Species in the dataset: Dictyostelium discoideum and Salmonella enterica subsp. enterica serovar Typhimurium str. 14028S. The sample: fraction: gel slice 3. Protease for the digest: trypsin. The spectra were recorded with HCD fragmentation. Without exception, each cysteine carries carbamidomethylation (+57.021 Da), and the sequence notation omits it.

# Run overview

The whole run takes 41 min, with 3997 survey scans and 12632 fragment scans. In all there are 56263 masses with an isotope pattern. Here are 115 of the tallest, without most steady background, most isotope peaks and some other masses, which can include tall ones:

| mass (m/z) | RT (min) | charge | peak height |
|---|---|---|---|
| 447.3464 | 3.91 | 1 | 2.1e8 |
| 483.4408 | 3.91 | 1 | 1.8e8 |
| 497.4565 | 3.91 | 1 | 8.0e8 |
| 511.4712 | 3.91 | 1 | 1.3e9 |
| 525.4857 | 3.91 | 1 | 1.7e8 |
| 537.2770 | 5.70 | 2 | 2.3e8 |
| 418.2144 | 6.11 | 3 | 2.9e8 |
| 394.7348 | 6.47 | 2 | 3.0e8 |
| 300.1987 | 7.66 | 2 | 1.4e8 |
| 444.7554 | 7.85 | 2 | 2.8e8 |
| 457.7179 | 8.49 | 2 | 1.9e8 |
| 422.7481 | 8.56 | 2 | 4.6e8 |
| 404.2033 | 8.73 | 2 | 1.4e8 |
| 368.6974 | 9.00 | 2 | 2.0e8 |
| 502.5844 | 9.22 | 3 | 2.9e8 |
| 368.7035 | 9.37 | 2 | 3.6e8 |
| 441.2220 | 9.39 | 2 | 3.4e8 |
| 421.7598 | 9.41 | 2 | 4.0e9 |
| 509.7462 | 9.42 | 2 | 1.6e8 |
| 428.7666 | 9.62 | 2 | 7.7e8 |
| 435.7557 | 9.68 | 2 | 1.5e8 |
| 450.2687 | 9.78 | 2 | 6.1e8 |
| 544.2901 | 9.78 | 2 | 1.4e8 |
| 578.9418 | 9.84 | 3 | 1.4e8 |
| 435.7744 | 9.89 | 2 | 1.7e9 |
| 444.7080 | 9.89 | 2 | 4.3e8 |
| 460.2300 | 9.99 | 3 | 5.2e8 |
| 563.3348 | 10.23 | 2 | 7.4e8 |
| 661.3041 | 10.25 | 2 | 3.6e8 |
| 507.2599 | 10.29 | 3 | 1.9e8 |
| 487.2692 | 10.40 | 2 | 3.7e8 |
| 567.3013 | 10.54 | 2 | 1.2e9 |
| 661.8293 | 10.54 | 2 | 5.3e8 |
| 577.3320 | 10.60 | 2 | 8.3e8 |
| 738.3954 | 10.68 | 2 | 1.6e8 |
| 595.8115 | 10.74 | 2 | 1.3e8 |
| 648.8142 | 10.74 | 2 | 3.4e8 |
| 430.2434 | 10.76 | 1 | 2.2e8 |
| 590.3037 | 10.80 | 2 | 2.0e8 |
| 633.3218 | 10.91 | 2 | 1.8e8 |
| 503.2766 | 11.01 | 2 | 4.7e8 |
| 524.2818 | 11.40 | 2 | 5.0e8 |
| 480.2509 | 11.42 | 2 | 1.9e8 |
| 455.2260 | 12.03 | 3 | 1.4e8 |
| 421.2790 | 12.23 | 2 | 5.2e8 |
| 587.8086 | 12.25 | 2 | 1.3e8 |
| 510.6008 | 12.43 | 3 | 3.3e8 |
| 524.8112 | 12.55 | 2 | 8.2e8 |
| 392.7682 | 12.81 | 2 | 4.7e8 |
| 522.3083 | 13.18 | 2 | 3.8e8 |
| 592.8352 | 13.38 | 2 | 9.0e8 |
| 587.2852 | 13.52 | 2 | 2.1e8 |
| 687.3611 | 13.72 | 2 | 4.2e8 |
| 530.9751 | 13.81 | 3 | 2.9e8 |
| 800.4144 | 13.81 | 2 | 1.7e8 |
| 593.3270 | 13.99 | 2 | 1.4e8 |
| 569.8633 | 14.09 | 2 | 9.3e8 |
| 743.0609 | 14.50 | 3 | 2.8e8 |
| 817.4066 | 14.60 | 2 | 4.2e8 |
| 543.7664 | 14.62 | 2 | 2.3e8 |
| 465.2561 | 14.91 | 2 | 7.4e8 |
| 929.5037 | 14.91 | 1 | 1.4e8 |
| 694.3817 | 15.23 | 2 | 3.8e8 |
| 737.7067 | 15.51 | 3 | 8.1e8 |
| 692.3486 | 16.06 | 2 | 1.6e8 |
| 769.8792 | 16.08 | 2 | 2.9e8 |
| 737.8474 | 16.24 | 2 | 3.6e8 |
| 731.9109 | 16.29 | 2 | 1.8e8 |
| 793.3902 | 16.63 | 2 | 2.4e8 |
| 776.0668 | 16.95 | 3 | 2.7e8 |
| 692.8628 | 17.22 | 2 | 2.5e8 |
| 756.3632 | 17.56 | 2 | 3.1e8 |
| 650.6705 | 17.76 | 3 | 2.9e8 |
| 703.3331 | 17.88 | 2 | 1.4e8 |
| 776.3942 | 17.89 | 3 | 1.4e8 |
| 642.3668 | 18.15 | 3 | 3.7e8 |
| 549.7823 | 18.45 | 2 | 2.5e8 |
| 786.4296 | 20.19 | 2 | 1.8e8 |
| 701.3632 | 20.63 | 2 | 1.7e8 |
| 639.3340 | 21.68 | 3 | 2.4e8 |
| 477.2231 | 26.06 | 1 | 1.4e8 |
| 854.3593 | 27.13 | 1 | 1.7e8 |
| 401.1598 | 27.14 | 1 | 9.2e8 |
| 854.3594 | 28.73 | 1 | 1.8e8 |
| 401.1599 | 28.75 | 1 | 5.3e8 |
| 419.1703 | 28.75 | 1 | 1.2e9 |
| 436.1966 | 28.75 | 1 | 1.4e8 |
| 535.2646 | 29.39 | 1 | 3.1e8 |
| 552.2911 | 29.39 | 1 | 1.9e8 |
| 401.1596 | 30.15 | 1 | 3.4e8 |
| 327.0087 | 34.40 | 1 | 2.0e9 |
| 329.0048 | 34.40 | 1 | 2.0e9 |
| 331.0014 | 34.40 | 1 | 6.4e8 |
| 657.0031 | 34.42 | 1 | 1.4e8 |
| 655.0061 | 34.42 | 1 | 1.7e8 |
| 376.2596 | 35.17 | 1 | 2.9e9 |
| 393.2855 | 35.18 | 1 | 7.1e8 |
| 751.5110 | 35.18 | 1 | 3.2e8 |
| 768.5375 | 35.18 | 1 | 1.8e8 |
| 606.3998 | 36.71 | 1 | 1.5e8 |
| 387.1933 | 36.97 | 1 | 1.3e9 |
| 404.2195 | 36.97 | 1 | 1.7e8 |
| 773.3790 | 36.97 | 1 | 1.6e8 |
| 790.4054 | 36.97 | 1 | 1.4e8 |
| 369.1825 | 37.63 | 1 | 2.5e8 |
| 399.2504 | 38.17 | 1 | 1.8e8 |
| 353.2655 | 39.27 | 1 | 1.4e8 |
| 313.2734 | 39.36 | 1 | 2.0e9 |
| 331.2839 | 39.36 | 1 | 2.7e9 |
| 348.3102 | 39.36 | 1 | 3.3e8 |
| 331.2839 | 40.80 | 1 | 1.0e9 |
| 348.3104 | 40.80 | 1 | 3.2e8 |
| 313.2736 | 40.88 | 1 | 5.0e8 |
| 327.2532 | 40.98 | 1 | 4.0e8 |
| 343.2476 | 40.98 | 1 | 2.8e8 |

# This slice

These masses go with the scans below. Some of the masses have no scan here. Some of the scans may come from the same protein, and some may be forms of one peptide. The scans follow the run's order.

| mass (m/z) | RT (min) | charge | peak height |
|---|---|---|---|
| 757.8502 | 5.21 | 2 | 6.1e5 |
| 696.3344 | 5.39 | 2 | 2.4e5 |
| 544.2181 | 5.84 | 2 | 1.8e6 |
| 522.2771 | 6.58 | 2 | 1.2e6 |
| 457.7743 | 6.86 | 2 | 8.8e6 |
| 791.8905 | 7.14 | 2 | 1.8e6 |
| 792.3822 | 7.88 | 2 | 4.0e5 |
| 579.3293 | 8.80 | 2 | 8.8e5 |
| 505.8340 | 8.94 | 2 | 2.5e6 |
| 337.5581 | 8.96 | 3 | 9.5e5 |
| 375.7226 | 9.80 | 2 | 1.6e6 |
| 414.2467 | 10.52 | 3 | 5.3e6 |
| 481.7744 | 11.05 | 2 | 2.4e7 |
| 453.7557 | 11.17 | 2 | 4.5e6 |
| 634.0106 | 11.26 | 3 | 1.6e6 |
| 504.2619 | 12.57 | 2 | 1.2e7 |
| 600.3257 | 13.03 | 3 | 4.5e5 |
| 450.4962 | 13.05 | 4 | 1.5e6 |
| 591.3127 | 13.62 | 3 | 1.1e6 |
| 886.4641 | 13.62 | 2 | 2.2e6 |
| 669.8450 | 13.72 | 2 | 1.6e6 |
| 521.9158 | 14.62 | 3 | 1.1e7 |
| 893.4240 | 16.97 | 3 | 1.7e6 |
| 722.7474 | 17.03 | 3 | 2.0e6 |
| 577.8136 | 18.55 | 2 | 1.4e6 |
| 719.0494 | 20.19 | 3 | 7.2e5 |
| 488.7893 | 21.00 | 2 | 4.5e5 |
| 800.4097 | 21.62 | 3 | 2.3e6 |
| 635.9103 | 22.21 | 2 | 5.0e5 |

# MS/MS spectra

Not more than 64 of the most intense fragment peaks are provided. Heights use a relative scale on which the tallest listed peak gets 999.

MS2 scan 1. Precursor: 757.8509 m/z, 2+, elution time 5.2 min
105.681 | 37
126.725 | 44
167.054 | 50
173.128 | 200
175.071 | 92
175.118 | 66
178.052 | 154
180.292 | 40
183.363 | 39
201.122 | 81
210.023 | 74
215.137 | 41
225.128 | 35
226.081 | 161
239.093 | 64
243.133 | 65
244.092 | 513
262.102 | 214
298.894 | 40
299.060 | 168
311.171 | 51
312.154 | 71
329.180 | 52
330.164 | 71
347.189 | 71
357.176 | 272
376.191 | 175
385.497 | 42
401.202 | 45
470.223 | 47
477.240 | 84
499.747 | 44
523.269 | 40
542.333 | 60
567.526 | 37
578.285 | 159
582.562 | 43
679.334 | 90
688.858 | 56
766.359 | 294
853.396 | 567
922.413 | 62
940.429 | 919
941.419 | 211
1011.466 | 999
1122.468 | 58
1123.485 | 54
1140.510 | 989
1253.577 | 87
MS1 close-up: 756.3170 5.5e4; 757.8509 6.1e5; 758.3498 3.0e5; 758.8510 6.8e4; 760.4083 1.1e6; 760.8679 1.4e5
Annotation: 173.128 [internal SI-CO] | 175.071 [b2] | 175.118 [y1] | 201.122 [internal SI] | 215.137 [internal IE-CO] | 243.133 [internal IE] | 244.092 [b3-H2O] | 262.102 [b3] | 312.154 [internal SIE-H2O] | 330.164 [internal SIE] | 357.176 [b4-H2O] | 376.191 [y3] | 401.202 [internal SIEA] | 477.240 [y4] | 578.285 [y5] | 679.334 [y6] | 766.359 [y7] | 853.396 [y8] | 922.413 [y9-H2O] | 940.429 [y9] | 1011.466 [y10] | 1123.485 [y11-NH3] | 1140.510 [y11] | 1253.577 [y12]
Leading candidate: SSSIEASSSTTTSNR, probability 0.99
Protein: HEAT repeat-containing protein 1 homolog (heatr1, Q54ML4)

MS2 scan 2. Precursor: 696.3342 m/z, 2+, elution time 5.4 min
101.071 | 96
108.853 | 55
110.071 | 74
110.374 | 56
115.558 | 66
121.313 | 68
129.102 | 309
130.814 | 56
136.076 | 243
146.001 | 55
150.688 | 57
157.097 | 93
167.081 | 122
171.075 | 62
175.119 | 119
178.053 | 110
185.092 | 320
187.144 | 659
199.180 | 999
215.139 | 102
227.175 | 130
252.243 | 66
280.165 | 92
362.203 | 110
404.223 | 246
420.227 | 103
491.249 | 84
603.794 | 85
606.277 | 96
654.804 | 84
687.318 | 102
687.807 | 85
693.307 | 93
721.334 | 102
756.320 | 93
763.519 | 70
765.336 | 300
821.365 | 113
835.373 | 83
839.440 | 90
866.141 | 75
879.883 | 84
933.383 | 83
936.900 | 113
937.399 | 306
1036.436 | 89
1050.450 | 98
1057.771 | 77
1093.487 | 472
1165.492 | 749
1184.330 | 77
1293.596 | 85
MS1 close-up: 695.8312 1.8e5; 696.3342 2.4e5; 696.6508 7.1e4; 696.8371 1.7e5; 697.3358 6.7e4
Annotation: 101.071 [Imm-Q] | 129.102 [y1-H2O] | 199.180 [a2] | 227.175 [b2] | 362.203 [y3] | 491.249 [y4] | 687.318 [precursor-H2O^2] | 721.334 [y6] | 835.373 [y7] | 1050.450 [y9] | 1165.492 [y10]
Leading candidate: IIDSQNETETNK, probability 0.99
Protein: HEAT repeat-containing protein 1 homolog (heatr1, Q54ML4)

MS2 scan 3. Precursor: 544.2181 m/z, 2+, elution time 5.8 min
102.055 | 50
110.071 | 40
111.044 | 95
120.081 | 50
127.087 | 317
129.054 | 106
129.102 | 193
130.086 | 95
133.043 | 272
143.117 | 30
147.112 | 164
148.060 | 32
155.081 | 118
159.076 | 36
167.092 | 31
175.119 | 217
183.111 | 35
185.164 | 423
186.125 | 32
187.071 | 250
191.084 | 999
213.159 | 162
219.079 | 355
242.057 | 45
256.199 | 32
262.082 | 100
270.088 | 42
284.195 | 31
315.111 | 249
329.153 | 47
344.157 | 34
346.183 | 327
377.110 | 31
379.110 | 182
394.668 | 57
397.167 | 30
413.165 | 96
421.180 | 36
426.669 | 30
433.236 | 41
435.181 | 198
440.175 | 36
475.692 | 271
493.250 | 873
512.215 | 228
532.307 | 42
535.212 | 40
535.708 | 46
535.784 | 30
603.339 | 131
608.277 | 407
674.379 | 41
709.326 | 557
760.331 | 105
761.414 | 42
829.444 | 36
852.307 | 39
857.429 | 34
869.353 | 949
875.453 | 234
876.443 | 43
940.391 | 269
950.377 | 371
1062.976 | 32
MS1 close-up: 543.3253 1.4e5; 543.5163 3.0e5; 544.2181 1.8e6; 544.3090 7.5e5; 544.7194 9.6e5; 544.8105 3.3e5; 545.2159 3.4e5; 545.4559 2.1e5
Annotation: 120.081 [Imm-F] | 133.043 [Imm-C(cam)] | 155.081 [b2-CH4SO] | 175.119 [y1] | 191.084 [a2] | 219.079 [b2] | 315.111 [b3-CH4SO] | 329.153 [y3-NH3] | 346.183 [y3] | 377.110 [internal CTD] | 379.110 [b3] | 426.669 [y7-NH3^2] | 435.181 [y7^2] | 493.250 [y4] | 512.215 [precursor-CH4SO^2] | 535.212 [precursor-H2O^2] | 535.708 [precursor-NH3^2] | 608.277 [y5] | 709.326 [y6] | 869.353 [y7] | 940.391 [y8]
Leading candidate: M(ox)ACTDFGNR, probability 0.99
Protein: Uncharacterized protein (DDB_G0273247, Q557C7)

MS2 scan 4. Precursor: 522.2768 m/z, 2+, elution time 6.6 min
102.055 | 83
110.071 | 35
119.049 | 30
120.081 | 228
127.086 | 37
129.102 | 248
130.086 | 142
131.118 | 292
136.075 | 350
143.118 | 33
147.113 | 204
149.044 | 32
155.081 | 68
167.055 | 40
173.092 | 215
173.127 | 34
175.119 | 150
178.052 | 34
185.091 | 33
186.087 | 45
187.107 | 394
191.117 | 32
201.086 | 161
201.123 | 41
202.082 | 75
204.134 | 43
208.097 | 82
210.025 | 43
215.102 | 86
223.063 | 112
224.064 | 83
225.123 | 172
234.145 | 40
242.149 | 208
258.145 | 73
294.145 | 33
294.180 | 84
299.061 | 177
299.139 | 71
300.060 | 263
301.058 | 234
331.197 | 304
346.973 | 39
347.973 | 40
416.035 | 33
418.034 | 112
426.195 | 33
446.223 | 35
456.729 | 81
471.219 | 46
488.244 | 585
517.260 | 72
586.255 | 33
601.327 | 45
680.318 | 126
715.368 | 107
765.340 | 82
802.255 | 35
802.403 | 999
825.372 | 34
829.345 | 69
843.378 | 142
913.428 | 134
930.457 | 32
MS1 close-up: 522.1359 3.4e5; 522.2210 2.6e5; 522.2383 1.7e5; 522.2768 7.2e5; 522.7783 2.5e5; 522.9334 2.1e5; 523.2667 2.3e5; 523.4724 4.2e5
Annotation: 102.055 [Imm-E] | 175.119 [y1] | 225.123 [b2-NH3] | 242.149 [b2] | 426.195 [b4-NH3] | 456.729 [y8-H2O^2] | 471.219 [y4-NH3] | 488.244 [y4] | 601.327 [y5] | 715.368 [y6] | 802.403 [y7] | 913.428 [y8-NH3] | 930.457 [y8]
Leading candidate: LQSNIPSER, probability 0.99
Protein: HEAT repeat-containing protein 1 homolog (heatr1, Q54ML4)
Looks chimeric with: AEYYADPSK, 2+, precursor 522.24. Ions: 147.113 [y1] | 201.086 [b2] | 234.145 [y2] | 331.197 [y3] | 446.223 [y4] | 517.260 [y5] | 680.318 [y6]

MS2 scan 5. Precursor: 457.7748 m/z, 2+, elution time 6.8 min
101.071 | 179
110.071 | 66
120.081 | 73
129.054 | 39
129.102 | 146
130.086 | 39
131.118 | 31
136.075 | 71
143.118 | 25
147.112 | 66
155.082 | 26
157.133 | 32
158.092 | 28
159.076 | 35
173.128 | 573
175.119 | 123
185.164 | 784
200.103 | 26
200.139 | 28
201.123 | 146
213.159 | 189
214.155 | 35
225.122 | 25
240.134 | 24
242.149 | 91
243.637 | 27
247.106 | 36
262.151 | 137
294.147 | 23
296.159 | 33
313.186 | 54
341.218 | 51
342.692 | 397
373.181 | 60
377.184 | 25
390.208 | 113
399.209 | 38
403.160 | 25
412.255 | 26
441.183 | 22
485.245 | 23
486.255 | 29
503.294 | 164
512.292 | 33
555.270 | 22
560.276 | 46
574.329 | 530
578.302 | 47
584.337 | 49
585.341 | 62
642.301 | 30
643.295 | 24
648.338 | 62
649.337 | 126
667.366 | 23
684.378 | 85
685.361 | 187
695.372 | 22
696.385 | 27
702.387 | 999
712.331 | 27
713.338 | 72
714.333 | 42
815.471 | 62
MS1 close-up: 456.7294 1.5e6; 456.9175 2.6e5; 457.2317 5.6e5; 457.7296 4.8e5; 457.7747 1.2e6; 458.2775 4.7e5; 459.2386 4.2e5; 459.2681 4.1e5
Annotation: 101.071 [Imm-Q] | 158.092 [y1-NH3] | 175.119 [y1] | 185.164 [a2] | 200.103 [internal QA] | 213.159 [b2] | 214.155 [internal IQ-CO] | 242.149 [internal IQ] | 243.637 [y4-NH3^2] | 262.151 [y2] | 313.186 [internal IQA] | 341.218 [b3] | 342.692 [y6-H2O^2] | 373.181 [y3-NH3] | 390.208 [y3] | 412.255 [b4] | 503.294 [y4] | 574.329 [y5] | 684.378 [y6-H2O] | 685.361 [y6-NH3] | 702.387 [y6] | 815.471 [y7]
Leading candidate: VIQALQSR, probability 0.99
Protein: Uncharacterized protein (DDB_G0273247, Q557C7)

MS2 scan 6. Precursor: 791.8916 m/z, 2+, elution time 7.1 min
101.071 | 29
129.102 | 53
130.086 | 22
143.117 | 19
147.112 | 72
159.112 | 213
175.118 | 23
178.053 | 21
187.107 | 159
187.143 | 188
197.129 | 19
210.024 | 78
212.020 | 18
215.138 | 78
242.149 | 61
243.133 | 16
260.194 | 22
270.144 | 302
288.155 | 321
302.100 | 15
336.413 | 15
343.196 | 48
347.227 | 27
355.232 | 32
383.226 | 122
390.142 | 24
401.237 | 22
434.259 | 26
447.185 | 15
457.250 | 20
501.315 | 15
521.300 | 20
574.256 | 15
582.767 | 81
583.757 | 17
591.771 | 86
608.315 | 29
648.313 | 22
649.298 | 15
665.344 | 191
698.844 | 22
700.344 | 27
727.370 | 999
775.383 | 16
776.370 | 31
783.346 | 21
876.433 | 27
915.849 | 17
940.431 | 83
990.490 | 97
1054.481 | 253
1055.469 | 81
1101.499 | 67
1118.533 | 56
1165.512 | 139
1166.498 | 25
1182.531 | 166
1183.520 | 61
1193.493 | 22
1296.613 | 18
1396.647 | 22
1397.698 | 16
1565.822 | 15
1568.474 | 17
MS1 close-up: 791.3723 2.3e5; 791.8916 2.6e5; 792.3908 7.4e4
Annotation: 101.071 [Imm-Q] | 129.102 [y1-H2O] | 130.086 [y1-NH3] | 147.112 [y1] | 159.112 [a2] | 187.107 [b2] | 187.143 [internal TI-CO] | 197.129 [internal TI-H2O] | 215.138 [internal TI] | 242.149 [internal IQ] | 260.194 [y2] | 270.144 [b3-H2O] | 288.155 [b3] | 343.196 [internal TIQ] | 347.227 [y3] | 383.226 [b4-H2O] | 390.142 [internal QNM(ox)] | 401.237 [b4] | 434.259 [y4] | 582.767 [y11-H2O^2] | 591.771 [y11^2] | 608.315 [y6] | 648.313 [y12^2] | 665.344 [y7] | 698.844 [y13^2] | 775.383 [y8-H2O] | 776.370 [y8-NH3] | 876.433 [y9-CH4SO] | 940.431 [y9] | 1054.481 [y10] | 1118.533 [y11-CH4SO] | 1165.512 [y11-NH3] | 1182.531 [y11]
Leading candidate: SVTIQNM(ox)QGSSSSLK, probability 0.99
Protein: Uncharacterized protein (DDB_G0273247, Q557C7)

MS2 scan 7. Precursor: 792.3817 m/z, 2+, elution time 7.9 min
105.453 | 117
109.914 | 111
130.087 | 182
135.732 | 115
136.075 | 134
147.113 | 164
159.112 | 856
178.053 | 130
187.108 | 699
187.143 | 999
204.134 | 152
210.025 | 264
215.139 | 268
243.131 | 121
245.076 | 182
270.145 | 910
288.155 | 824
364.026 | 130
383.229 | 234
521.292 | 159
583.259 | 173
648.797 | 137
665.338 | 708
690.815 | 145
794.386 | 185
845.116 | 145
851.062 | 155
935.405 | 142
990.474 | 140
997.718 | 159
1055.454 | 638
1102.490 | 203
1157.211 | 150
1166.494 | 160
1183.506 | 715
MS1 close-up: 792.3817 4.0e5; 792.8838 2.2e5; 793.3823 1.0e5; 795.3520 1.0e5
Against scan 6, this peptide measures about 0.98 Da heavier. Shared peaks include scan 6's b2, b3, y1 and y7. Moved by the same mass, divided by the ion's charge: that scan's y10 to 1055.454, y11 to 1183.506, y12^2 to 648.797.
Annotation: 130.087 [y1-NH3] | 147.113 [y1] | 159.112 [a2] | 187.108 [b2] | 187.143 [internal TI-CO] | 215.139 [internal TI] | 270.145 [b3-H2O] | 288.155 [b3] | 383.229 [b4-H2O] | 521.292 [y5] | 583.259 [y11-H2O^2] | 648.797 [y12^2] | 665.338 [y7] | 690.815 [y13-NH3^2] | 794.386 [y8] | 1055.454 [y10] | 1166.494 [y11-NH3] | 1183.506 [y11]
Leading candidate: SVTIQNM(ox)Q(deam)GSSSSLK, probability 0.95
Protein: Uncharacterized protein (DDB_G0273247, Q557C7)

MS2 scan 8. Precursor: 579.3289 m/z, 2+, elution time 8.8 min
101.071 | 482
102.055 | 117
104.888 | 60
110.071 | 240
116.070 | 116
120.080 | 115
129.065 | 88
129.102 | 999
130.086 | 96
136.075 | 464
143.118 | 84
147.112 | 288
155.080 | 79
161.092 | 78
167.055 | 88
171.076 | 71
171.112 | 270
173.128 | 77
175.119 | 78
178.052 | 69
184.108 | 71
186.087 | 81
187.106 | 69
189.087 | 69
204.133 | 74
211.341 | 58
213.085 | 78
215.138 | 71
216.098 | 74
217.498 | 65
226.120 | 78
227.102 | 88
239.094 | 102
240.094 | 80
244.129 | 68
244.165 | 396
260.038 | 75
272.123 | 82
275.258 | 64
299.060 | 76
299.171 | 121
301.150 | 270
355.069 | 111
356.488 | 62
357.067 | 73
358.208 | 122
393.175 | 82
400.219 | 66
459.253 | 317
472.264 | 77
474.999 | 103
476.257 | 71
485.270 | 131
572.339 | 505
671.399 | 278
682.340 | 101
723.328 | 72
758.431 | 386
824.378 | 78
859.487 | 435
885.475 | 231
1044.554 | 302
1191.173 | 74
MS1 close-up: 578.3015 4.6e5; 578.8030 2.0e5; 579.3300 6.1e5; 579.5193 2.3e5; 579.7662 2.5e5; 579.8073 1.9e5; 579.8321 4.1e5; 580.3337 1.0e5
Annotation: 101.071 [Imm-Q] | 129.102 [y1-H2O] | 130.086 [y1-NH3] | 143.118 [a2] | 147.112 [y1] | 171.112 [b2] | 244.165 [y2] | 299.171 [b3] | 358.208 [y3] | 400.219 [b4] | 459.253 [y4] | 485.270 [y9-H2O^2] | 572.339 [y5] | 671.399 [y6] | 758.431 [y7] | 859.487 [y8] | 1044.554 [y10]
Leading candidate: LGQTSVLTNPK, probability 0.99
Protein: HEAT repeat-containing protein 1 homolog (heatr1, Q54ML4)

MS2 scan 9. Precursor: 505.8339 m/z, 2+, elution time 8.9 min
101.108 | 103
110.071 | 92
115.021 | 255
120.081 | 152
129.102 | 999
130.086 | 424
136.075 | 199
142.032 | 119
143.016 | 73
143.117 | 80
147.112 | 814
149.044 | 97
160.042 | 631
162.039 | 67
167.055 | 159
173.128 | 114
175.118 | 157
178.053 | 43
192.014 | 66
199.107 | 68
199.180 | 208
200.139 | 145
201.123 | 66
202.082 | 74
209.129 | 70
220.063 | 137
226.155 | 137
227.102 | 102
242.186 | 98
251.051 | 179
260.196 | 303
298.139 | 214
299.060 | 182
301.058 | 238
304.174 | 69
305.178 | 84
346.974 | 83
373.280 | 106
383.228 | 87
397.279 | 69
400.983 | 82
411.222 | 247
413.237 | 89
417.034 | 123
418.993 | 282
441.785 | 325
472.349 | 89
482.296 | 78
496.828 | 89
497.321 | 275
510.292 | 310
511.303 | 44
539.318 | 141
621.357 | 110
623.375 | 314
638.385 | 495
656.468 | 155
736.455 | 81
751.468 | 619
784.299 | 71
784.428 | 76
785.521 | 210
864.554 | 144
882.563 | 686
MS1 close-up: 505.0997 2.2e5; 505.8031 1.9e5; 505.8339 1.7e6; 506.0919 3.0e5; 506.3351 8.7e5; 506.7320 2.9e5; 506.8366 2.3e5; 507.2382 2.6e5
Annotation: 101.108 [a1] | 129.102 [y1-H2O] | 130.086 [y1-NH3] | 147.112 [y1] | 199.107 [internal PE-CO] | 209.129 [b2-NH3] | 226.155 [b2] | 227.102 [internal PE] | 242.186 [y2-H2O] | 260.196 [y2] | 298.139 [internal PEA] | 373.280 [y3] | 397.279 [internal AIVI] | 411.222 [internal PEAI] | 413.237 [internal EAIV] | 441.785 [y8^2] | 472.349 [y4] | 496.828 [precursor-H2O^2] | 497.321 [precursor-NH3^2] | 510.292 [internal PEAIV] | 539.318 [b5] | 621.357 [b6-NH3] | 623.375 [internal PEAIVI] | 638.385 [b6] | 656.468 [y6] | 751.468 [b7] | 864.554 [b8] | 882.563 [y8]
Leading candidate: KPEAIVIIK, probability 0.99
Protein: Uncharacterized protein (DDB_G0273247, Q557C7)

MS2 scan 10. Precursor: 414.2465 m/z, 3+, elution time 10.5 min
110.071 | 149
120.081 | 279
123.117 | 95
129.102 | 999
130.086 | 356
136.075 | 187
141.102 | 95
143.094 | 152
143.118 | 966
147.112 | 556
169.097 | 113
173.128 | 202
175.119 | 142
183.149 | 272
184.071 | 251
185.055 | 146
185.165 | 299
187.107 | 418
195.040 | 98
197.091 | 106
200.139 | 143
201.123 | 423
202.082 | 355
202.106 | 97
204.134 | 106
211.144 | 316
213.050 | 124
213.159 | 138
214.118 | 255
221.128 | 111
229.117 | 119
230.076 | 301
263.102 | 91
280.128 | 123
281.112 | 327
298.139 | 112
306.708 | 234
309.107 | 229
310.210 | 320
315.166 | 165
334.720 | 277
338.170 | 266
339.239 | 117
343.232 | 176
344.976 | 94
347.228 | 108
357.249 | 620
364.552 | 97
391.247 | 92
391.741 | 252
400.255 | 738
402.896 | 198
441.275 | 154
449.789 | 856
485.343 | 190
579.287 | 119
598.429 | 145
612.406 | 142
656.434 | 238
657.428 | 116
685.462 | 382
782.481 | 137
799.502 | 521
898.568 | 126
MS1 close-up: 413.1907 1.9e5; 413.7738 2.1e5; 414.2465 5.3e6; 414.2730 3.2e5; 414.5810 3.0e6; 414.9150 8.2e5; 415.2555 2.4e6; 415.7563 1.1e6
Annotation: 129.102 [y1-H2O] | 130.086 [y1-NH3] | 147.112 [y1] | 173.128 [internal SL-CO] | 183.149 [internal PI-CO] | 185.165 [internal IV-CO] | 201.123 [internal SL] | 202.082 [a2] | 211.144 [internal PI] | 213.050 [b2-NH3] | 213.159 [internal IV] | 214.118 [internal VN] | 229.117 [internal DI] | 230.076 [b2] | 315.166 [a3] | 334.720 [y6-NH3^2] | 339.239 [y3-H2O] | 343.232 [y6^2] | 357.249 [y3] | 391.247 [y7-H2O^2] | 391.741 [y7-NH3^2] | 400.255 [y7^2] | 441.275 [y8-NH3^2] | 449.789 [y8^2] | 485.343 [y4] | 598.429 [y5] | 685.462 [y6] | 782.481 [y7-NH3] | 799.502 [y7] | 898.568 [y8]
Leading candidate: NDIVNSLKPIK, probability 0.99
Protein: Uncharacterized protein (DDB_G0273247, Q557C7)

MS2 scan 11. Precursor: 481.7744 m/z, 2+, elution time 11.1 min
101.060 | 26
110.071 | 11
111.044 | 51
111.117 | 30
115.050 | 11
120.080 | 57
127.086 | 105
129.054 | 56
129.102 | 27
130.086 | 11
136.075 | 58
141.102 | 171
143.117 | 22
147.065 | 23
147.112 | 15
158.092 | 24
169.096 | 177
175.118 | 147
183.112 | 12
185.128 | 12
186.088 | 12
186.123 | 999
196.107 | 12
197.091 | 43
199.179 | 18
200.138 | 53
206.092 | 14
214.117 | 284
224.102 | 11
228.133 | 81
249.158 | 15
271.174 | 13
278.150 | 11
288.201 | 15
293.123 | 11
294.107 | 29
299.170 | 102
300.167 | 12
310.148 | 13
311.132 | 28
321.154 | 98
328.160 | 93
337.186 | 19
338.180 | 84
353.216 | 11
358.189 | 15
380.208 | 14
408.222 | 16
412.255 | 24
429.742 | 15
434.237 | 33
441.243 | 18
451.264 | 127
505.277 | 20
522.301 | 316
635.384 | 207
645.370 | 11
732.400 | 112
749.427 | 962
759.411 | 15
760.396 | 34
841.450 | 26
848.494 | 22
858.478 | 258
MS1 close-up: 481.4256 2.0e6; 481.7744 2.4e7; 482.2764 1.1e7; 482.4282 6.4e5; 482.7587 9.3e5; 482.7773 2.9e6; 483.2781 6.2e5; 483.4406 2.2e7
Annotation: 136.075 [Imm-Y] | 158.092 [y1-NH3] | 175.118 [y1] | 185.128 [internal LA] | 186.123 [a2] | 196.107 [b2-H2O] | 197.091 [b2-NH3] | 200.138 [internal NL-CO] | 214.117 [b2] | 228.133 [internal NL] | 299.170 [internal NLA] | 300.167 [a3] | 310.148 [b3-H2O] | 311.132 [b3-NH3] | 321.154 [y2-NH3] | 328.160 [b3] | 338.180 [y2] | 412.255 [internal NLAI] | 434.237 [y3-NH3] | 441.243 [b4] | 451.264 [y3] | 505.277 [y4-NH3] | 522.301 [y4] | 635.384 [y5] | 732.400 [y6-NH3] | 749.427 [y6] | 848.494 [y7]
Leading candidate: NVNLAIYR, probability 0.99
Protein: Uncharacterized protein (DDB_G0273247, Q557C7)

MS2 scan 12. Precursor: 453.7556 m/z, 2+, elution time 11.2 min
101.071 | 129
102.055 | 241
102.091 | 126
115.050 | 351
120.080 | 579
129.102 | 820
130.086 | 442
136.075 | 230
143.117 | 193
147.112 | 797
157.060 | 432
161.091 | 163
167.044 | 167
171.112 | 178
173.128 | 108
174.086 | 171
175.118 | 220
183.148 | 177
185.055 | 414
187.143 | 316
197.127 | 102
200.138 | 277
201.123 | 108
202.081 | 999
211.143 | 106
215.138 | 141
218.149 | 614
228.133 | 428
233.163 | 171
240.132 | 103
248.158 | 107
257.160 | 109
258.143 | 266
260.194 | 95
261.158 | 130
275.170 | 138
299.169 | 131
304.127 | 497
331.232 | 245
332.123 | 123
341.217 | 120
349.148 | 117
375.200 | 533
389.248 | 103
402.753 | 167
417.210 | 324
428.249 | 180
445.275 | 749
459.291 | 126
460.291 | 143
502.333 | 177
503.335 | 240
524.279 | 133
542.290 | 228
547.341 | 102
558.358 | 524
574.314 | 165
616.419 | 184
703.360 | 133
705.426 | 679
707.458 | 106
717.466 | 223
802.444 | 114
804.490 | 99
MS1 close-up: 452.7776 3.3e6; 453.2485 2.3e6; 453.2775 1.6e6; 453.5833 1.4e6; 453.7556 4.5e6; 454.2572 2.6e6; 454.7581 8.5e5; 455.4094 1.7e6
Annotation: 120.080 [Imm-F] | 129.102 [y1-H2O] | 130.086 [y1-NH3] | 147.112 [y1] | 174.086 [a2] | 185.055 [b2-NH3] | 200.138 [y2-H2O] | 201.123 [y2-NH3] | 202.081 [b2] | 218.149 [y2] | 228.133 [internal LN] | 233.163 [internal FL-CO] | 261.158 [internal FL] | 299.169 [internal NIA] | 331.232 [y3] | 332.123 [b3-NH3] | 341.217 [internal LNI] | 349.148 [b3] | 375.200 [internal NFL] | 428.249 [y4-NH3] | 445.275 [y4] | 558.358 [y5] | 705.426 [y6] | 802.444 [y7-NH3]
Leading candidate: SNFLNIAK, probability 0.99
Protein: Uncharacterized protein (DDB_G0273247, Q557C7)

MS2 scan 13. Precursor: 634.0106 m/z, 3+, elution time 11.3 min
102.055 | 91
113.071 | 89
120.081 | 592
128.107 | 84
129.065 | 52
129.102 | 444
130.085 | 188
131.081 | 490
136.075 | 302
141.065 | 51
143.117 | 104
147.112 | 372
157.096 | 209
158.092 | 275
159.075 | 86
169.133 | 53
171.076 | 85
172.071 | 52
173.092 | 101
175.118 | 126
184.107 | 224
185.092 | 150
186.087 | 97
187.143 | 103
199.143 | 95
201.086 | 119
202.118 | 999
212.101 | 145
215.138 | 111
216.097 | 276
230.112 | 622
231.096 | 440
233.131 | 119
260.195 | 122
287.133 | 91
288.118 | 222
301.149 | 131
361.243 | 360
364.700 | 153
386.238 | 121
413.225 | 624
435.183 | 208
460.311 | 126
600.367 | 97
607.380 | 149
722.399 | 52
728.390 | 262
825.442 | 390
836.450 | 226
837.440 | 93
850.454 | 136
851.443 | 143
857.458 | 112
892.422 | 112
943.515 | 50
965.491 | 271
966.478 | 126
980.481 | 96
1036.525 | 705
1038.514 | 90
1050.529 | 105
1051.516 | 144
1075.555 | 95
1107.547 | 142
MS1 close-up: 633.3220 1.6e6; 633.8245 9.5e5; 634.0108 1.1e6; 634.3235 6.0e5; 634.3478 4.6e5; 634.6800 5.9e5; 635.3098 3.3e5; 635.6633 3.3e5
Annotation: 102.055 [Imm-E] | 120.081 [Imm-F] | 129.102 [y1-H2O] | 130.085 [y1-NH3] | 147.112 [y1] | 364.700 [y8^2] | 386.238 [y4] | 413.225 [y9^2] | 600.367 [b6] | 728.390 [y8] | 825.442 [y9]
Leading candidate: KITSGLQEFAPPSSAPAAK, probability 0.90
Protein: Uncharacterized protein (DDB_G0273247, Q557C7)
Looks chimeric with: TNAENEFVTIK, 2+, precursor 633.32. Ions: 216.097 [b2] | 260.195 [y2] | 287.133 [b3] | 361.243 [y3] | 460.311 [y4] | 607.380 [y5]

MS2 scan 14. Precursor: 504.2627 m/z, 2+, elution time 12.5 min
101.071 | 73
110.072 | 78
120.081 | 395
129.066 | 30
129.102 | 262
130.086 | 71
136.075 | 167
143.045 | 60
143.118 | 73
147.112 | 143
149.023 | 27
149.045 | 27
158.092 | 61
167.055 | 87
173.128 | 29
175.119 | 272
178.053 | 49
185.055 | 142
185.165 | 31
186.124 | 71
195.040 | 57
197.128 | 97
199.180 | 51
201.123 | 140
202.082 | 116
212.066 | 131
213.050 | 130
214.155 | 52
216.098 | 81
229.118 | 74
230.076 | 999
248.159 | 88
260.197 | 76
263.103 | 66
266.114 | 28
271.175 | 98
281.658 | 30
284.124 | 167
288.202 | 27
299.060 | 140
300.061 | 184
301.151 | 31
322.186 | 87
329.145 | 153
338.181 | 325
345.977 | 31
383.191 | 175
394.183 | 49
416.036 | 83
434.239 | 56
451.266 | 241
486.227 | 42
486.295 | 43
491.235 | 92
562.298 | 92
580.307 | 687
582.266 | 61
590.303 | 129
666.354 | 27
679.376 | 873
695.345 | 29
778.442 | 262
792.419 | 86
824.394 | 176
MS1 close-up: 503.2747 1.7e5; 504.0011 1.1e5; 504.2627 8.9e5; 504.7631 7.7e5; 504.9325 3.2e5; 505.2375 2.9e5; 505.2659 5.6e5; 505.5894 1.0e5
Annotation: 136.075 [Imm-Y] | 158.092 [y1-NH3] | 175.119 [y1] | 201.123 [internal VE-CO] | 202.082 [a2] | 212.066 [b2-H2O] | 213.050 [b2-NH3] | 229.118 [internal VE] | 230.076 [b2] | 271.175 [y2-NH3] | 288.202 [y2] | 301.151 [a3] | 329.145 [b3] | 434.239 [y3-NH3] | 451.266 [y3] | 562.298 [y4-H2O] | 580.307 [y4] | 679.376 [y5] | 778.442 [y6]
Leading candidate: DNVVEYLR, probability 0.99
Protein: Uncharacterized protein (DDB_G0273247, Q557C7)

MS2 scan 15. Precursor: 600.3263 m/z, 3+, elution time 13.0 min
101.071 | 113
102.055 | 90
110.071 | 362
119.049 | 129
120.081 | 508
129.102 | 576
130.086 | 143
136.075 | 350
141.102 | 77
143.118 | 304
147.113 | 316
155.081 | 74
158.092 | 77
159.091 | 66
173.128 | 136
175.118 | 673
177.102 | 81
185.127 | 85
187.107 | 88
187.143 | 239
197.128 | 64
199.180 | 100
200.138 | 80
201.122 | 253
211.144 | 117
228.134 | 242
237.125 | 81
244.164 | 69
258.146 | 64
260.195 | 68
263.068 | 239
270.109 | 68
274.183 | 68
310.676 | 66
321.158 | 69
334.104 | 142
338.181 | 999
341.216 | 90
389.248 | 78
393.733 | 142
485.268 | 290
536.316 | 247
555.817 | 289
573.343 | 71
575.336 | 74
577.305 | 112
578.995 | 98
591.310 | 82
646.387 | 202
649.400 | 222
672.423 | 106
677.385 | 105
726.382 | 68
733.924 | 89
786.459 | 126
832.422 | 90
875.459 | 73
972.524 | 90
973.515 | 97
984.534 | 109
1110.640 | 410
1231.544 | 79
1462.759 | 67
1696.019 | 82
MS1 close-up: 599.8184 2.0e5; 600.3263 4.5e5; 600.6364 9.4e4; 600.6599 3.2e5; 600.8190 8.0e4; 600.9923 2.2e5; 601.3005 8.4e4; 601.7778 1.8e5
Annotation: 110.071 [Imm-H] | 120.081 [Imm-F] | 158.092 [y1-NH3] | 175.118 [y1] | 263.068 [b2] | 270.109 [b3-CH4SO] | 334.104 [b3] | 389.248 [y3] | 393.733 [y6^2] | 536.316 [y4] | 555.817 [y9^2] | 649.400 [y5] | 786.459 [y6] | 1110.640 [y9]
Leading candidate: M(ox)DAINKPNIHLFITR, probability 0.99
Protein: Uncharacterized protein (DDB_G0273247, Q557C7)

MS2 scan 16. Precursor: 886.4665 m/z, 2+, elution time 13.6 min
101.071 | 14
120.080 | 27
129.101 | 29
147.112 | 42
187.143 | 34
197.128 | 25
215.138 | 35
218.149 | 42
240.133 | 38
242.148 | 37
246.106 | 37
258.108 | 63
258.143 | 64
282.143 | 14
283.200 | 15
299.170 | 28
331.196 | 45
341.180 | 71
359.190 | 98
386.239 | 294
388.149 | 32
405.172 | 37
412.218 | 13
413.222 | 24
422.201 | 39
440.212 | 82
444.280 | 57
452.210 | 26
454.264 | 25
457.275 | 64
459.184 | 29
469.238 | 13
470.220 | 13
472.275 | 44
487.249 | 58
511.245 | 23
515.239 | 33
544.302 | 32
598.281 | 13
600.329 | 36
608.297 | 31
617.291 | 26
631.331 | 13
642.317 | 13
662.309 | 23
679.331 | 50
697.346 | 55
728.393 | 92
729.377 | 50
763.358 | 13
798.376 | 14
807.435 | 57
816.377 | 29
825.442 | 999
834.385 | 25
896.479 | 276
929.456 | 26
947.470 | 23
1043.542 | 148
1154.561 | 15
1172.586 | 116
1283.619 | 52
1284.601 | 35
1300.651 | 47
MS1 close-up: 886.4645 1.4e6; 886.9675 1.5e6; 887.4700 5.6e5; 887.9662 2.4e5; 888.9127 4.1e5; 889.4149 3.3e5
Relative to scan 13, this peptide measures about 128.09 Da lighter. Shared peaks include that scan's y1, y4, y8, y9 and y9^2. Shifted by that mass: that scan's b6 to 472.275 (b5 here).
Annotation: 101.071 [Imm-Q] | 120.080 [Imm-F] | 129.101 [y1-H2O] | 147.112 [y1] | 187.143 [a2] | 197.128 [b2-H2O] | 215.138 [b2] | 218.149 [y2] | 240.133 [internal APA] | 242.148 [internal LQ] | 246.106 [internal TSG] | 258.108 [internal QE] | 258.143 [internal SGL] | 282.143 [internal PPS] | 299.170 [internal GLQ] | 331.196 [a4] | 341.180 [b4-H2O] | 359.190 [b4] | 386.239 [y4] | 405.172 [internal QEF] | 413.222 [y9^2] | 440.212 [internal PPSSA] | 444.280 [a5] | 454.264 [b5-H2O] | 457.275 [y5] | 472.275 [b5] | 511.245 [internal PSSAPA] | 544.302 [y6] | 600.329 [b6] | 631.331 [y7] | 642.317 [y13-NH3^2] | 728.393 [y8] | 729.377 [b7] | 807.435 [y9-H2O] | 825.442 [y9] | 896.479 [y10] | 929.456 [b9-H2O] | 947.470 [b9] | 1043.542 [y11] | 1154.561 [y12-H2O] | 1172.586 [y12] | 1283.619 [y13-NH3] | 1300.651 [y13]
Leading candidate: ITSGLQEFAPPSSAPAAK, probability 0.99
Protein: Uncharacterized protein (DDB_G0273247, Q557C7)

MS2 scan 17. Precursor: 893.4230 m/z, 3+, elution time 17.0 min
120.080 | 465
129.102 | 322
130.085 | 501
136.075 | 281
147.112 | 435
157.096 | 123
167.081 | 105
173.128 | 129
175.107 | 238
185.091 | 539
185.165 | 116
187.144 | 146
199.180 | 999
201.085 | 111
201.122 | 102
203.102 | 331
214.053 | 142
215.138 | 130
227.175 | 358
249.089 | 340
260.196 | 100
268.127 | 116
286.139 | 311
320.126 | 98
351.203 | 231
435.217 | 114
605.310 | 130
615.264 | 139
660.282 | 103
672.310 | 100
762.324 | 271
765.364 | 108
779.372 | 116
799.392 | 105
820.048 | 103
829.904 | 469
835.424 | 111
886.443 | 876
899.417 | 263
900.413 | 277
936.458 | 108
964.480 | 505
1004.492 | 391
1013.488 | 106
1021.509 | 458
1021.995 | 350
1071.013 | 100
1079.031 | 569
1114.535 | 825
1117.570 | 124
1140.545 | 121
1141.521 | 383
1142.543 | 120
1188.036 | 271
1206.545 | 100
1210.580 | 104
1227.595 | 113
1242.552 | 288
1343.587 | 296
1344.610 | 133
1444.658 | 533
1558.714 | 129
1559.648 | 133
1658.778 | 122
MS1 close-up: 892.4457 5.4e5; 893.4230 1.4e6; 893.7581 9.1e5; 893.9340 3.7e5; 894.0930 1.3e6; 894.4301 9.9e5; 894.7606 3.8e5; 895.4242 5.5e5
Annotation: 120.080 [Imm-F] | 129.102 [y1-H2O] | 130.085 [y1-NH3] | 147.112 [y1] | 157.096 [internal GV] | 175.107 [a2] | 185.091 [b2-H2O] | 187.144 [internal LT-CO] | 203.102 [b2] | 215.138 [internal LT] | 249.089 [internal TM(ox)] | 286.139 [b3-H2O] | 320.126 [internal TM(ox)A] | 351.203 [y3] | 672.310 [y11^2] | 779.372 [y13^2] | 829.904 [y14^2] | 886.443 [y15^2] | 964.480 [y17^2] | 1021.509 [y18^2] | 1079.031 [y19^2] | 1114.535 [y20^2] | 1141.521 [y9] | 1188.036 [y21^2] | 1242.552 [y10] | 1444.658 [y12] | 1658.778 [y14]
Leading candidate: TTTM(ox)ADNGVLTITTTFEDRNEGFK, probability 0.99
Protein: Uncharacterized protein (DDB_G0273247, Q557C7)

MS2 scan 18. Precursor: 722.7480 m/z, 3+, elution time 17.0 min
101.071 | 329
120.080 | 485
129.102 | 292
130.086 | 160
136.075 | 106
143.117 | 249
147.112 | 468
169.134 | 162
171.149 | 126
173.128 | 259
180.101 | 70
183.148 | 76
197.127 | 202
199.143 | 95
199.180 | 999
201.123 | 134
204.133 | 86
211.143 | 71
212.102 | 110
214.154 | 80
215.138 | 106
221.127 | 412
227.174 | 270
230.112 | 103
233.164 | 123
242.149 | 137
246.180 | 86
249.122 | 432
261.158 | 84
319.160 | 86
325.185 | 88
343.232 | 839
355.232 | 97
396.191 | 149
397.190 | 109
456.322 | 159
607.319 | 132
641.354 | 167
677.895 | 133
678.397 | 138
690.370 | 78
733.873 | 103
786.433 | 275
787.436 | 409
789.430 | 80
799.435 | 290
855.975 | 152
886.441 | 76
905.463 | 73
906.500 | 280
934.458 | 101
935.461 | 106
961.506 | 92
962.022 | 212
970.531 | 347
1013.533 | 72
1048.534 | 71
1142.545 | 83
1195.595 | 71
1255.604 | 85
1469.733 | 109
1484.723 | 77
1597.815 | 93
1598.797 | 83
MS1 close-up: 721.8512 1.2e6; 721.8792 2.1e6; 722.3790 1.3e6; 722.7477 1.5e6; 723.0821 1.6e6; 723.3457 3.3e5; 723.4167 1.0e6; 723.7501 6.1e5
Annotation: 101.071 [Imm-Q] | 120.080 [Imm-F] | 129.102 [y1-H2O] | 130.086 [y1-NH3] | 147.112 [y1] | 169.134 [internal PV-CO] | 183.148 [internal PL-CO] | 197.127 [internal PV] | 199.180 [a2] | 211.143 [internal PL] | 212.102 [internal QT-H2O] | 214.154 [internal IQ-CO] | 215.138 [internal TL] | 227.174 [b2] | 230.112 [internal QT] | 242.149 [internal IQ] | 246.180 [y2] | 343.232 [y3] | 355.232 [b3] | 456.322 [y4] | 677.895 [y12^2] | 678.397 [y12^2 13C] | 799.435 [y14^2] | 906.500 [y16^2] | 962.022 [y17-NH3^2] | 970.531 [y17^2]
Leading candidate: IIQTLNEFRPLQGAEIPVK, probability 0.90
Protein: Uncharacterized protein (DDB_G0273247, Q557C7)

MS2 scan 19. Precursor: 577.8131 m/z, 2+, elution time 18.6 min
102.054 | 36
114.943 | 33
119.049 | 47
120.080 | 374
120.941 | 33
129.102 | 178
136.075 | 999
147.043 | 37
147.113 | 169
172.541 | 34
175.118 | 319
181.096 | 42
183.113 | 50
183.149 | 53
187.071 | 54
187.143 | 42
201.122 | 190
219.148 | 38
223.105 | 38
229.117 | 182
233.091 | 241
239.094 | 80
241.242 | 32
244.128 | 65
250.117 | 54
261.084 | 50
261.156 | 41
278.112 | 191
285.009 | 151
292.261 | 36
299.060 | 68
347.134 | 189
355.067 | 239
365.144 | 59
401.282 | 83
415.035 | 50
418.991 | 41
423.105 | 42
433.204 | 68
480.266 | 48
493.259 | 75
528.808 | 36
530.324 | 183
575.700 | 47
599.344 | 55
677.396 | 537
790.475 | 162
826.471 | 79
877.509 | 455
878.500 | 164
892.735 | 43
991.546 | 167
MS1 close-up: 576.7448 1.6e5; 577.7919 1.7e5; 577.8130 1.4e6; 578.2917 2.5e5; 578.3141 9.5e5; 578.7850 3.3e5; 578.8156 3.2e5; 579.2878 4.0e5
Annotation: 102.054 [Imm-E] | 120.080 [Imm-F] | 136.075 [Imm-Y] | 175.118 [y1] | 183.113 [internal SL-H2O] | 201.122 [internal SL] | 250.117 [a2] | 261.084 [b2-NH3] | 261.156 [internal LF] | 278.112 [b2] | 347.134 [b3-H2O] | 365.144 [b3] | 401.282 [y3] | 530.324 [y4] | 677.396 [y5] | 790.475 [y6] | 877.509 [y7] | 991.546 [y8]
Leading candidate: YNSLFELIR, probability 0.99
Protein: HEAT repeat-containing protein 1 homolog (heatr1, Q54ML4)

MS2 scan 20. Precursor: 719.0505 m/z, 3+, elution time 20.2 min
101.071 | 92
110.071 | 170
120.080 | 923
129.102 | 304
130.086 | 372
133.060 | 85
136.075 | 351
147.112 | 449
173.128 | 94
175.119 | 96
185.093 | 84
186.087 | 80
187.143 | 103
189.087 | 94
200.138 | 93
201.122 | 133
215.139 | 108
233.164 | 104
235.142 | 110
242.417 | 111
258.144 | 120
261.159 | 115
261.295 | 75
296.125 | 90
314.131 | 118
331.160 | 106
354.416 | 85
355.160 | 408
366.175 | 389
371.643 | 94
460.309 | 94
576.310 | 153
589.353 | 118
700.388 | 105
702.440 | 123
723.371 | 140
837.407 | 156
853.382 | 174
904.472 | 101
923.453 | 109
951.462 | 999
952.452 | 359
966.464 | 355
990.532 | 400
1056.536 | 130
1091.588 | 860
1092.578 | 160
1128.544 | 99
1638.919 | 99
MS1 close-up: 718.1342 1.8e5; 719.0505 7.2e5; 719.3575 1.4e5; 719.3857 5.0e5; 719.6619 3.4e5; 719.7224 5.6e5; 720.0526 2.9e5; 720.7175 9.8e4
Annotation: 110.071 [Imm-H] | 120.080 [Imm-F] | 129.102 [y1-H2O] | 130.086 [y1-NH3] | 147.112 [y1] | 187.143 [y3^2] | 189.087 [internal TS] | 201.122 [a2] | 215.139 [internal IT] | 233.164 [internal IF-CO] | 261.159 [internal IF] | 366.175 [b3] | 460.309 [y4] | 576.310 [b5] | 589.353 [y5] | 702.440 [y6] | 723.371 [b6] | 951.462 [b8] | 990.532 [y9] | 1091.588 [y10]
Leading candidate: DIHPIFNNITSSNIESLIK, probability 0.99
Protein: HEAT repeat-containing protein 1 homolog (heatr1, Q54ML4)

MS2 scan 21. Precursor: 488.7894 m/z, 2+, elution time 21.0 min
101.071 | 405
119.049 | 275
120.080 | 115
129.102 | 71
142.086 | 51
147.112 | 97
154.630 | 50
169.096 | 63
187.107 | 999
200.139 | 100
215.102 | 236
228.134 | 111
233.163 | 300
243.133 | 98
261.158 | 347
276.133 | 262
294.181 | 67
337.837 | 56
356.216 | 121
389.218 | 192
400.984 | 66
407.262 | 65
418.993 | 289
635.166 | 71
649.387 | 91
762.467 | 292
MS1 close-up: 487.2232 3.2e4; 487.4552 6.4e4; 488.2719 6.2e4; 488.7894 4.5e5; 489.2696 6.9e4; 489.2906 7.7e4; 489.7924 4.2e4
Annotation: 120.080 [Imm-F] | 129.102 [y1-H2O] | 147.112 [y1] | 187.107 [a2] | 215.102 [b2] | 233.163 [internal LF-CO] | 243.133 [internal IE] | 261.158 [internal LF] | 294.181 [y2] | 356.216 [internal IEL] | 407.262 [y3] | 649.387 [y5] | 762.467 [y6]
Leading candidate: DVIELLFK, probability 0.99
Protein: HEAT repeat-containing protein 1 homolog (heatr1, Q54ML4)

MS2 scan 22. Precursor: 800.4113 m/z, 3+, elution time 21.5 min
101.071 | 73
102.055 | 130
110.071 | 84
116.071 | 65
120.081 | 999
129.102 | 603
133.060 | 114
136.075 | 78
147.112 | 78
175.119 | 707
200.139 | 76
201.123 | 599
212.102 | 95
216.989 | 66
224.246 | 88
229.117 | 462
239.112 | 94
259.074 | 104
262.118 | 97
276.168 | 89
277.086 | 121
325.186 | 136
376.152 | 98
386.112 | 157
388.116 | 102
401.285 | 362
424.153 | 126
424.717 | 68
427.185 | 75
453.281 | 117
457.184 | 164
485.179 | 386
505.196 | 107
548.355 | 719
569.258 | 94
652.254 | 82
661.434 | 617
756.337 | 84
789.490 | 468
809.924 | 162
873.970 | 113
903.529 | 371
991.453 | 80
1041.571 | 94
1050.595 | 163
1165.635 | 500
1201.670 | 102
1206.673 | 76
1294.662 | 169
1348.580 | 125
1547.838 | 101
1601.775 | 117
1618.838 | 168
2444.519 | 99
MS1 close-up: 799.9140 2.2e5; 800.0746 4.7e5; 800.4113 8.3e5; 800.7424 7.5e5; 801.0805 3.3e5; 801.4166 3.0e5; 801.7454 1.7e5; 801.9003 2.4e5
Annotation: 101.071 [Imm-Q] | 102.055 [Imm-E] | 120.081 [Imm-F] | 175.119 [y1] | 201.123 [a2] | 212.102 [internal PN] | 229.117 [b2] | 262.118 [internal FN] | 276.168 [internal FK] | 325.186 [internal PNI] | 376.152 [b3] | 401.285 [y3] | 424.153 [internal M(ox)EF] | 453.281 [internal KPNI] | 505.196 [b4] | 548.355 [y4] | 652.254 [b5] | 661.434 [y5] | 789.490 [y6] | 809.924 [y13^2] | 873.970 [y14^2] | 903.529 [y7] | 991.453 [b8] | 1050.595 [y8] | 1165.635 [y9] | 1294.662 [y10] | 1348.580 [b11] | 1618.838 [y13]
Leading candidate: VEM(ox)EFKPNIEDFNQLFLIR at M+1, probability 0.99
Protein: Uncharacterized protein (DDB_G0273247, Q557C7)

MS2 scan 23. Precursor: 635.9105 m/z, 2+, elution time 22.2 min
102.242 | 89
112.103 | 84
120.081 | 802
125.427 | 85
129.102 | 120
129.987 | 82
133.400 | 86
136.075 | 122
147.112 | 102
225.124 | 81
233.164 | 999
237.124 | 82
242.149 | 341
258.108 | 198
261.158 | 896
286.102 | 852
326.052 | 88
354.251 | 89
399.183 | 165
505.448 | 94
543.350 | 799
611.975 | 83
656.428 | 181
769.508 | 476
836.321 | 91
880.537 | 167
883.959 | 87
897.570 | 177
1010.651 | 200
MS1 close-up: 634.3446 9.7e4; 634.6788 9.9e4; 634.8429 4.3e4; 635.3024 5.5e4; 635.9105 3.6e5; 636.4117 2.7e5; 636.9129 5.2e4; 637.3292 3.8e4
Annotation: 120.081 [Imm-F] | 129.102 [y1-H2O] | 147.112 [y1] | 233.164 [a2] | 242.149 [internal IQ] | 261.158 [b2] | 543.350 [y5] | 656.428 [y6] | 769.508 [y7] | 880.537 [y8-NH3] | 897.570 [y8] | 1010.651 [y9]
Leading candidate: FLIQLLPSLVK, probability 0.99
Protein: HEAT repeat-containing protein 1 homolog (heatr1, Q54ML4)

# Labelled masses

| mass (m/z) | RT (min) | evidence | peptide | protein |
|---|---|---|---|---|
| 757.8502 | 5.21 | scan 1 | SSSIEASSSTTTSNR | heatr1 |
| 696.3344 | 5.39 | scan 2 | IIDSQNETETNK | heatr1 |
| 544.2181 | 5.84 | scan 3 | M(ox)ACTDFGNR | Uncharacterized protein (Q557C7) |
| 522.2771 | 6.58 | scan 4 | LQSNIPSER | heatr1 |
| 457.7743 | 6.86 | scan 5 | VIQALQSR | Uncharacterized protein (Q557C7) |
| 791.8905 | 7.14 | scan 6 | SVTIQNM(ox)QGSSSSLK | Uncharacterized protein (Q557C7) |
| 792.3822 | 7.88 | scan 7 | SVTIQNM(ox)Q(deam)GSSSSLK | Uncharacterized protein (Q557C7) |
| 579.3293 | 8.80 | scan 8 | LGQTSVLTNPK | heatr1 |
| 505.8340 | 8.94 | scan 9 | KPEAIVIIK | Uncharacterized protein (Q557C7) |
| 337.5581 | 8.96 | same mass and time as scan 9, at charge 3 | KPEAIVIIK | Uncharacterized protein (Q557C7) |
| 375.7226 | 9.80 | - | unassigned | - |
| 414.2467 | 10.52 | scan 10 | NDIVNSLKPIK | Uncharacterized protein (Q557C7) |
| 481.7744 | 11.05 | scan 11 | NVNLAIYR | Uncharacterized protein (Q557C7) |
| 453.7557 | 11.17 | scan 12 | SNFLNIAK | Uncharacterized protein (Q557C7) |
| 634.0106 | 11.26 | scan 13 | KITSGLQEFAPPSSAPAAK | Uncharacterized protein (Q557C7) |
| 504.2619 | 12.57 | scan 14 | DNVVEYLR | Uncharacterized protein (Q557C7) |
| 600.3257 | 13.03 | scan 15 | M(ox)DAINKPNIHLFITR | Uncharacterized protein (Q557C7) |
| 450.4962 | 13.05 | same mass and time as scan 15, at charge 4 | M(ox)DAINKPNIHLFITR | Uncharacterized protein (Q557C7) |
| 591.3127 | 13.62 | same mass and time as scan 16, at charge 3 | ITSGLQEFAPPSSAPAAK | Uncharacterized protein (Q557C7) |
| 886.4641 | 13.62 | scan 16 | ITSGLQEFAPPSSAPAAK | Uncharacterized protein (Q557C7) |
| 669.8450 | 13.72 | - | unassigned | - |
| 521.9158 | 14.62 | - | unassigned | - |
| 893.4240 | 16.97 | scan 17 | TTTM(ox)ADNGVLTITTTFEDRNEGFK | Uncharacterized protein (Q557C7) |
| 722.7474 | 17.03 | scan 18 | IIQTLNEFRPLQGAEIPVK | Uncharacterized protein (Q557C7) |
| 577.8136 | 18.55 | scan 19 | YNSLFELIR | heatr1 |
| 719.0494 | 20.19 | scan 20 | DIHPIFNNITSSNIESLIK | heatr1 |
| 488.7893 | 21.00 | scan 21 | DVIELLFK | heatr1 |
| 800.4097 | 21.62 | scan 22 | VEM(ox)EFKPNIEDFNQLFLIR at M+1 | Uncharacterized protein (Q557C7) |
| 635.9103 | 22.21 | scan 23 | FLIQLLPSLVK | heatr1 |

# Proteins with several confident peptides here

- Scans 1, 2, 4, 8, 19, 20, 21 and 23: 8 peptides of HEAT repeat-containing protein 1 homolog (heatr1, Q54ML4). These scans cover residues 265-272, 460-468, 610-628, 895-909, 1062-1072, 1190-1198, 1330-1340 and 1644-1655 of its 2237 residues.
- Scans 3, 5, 6, 7, 9, 10, 11, 12, 13, 14, 15, 16, 17, 18 and 22: 14 peptides of Uncharacterized protein (DDB_G0273247, Q557C7). These scans cover residues 70-77, 86-100, 144-162, 234-244, 355-373, 455-473, 518-525, 536-567, 596-603, 611-619 and 716-739 of its 1560 residues.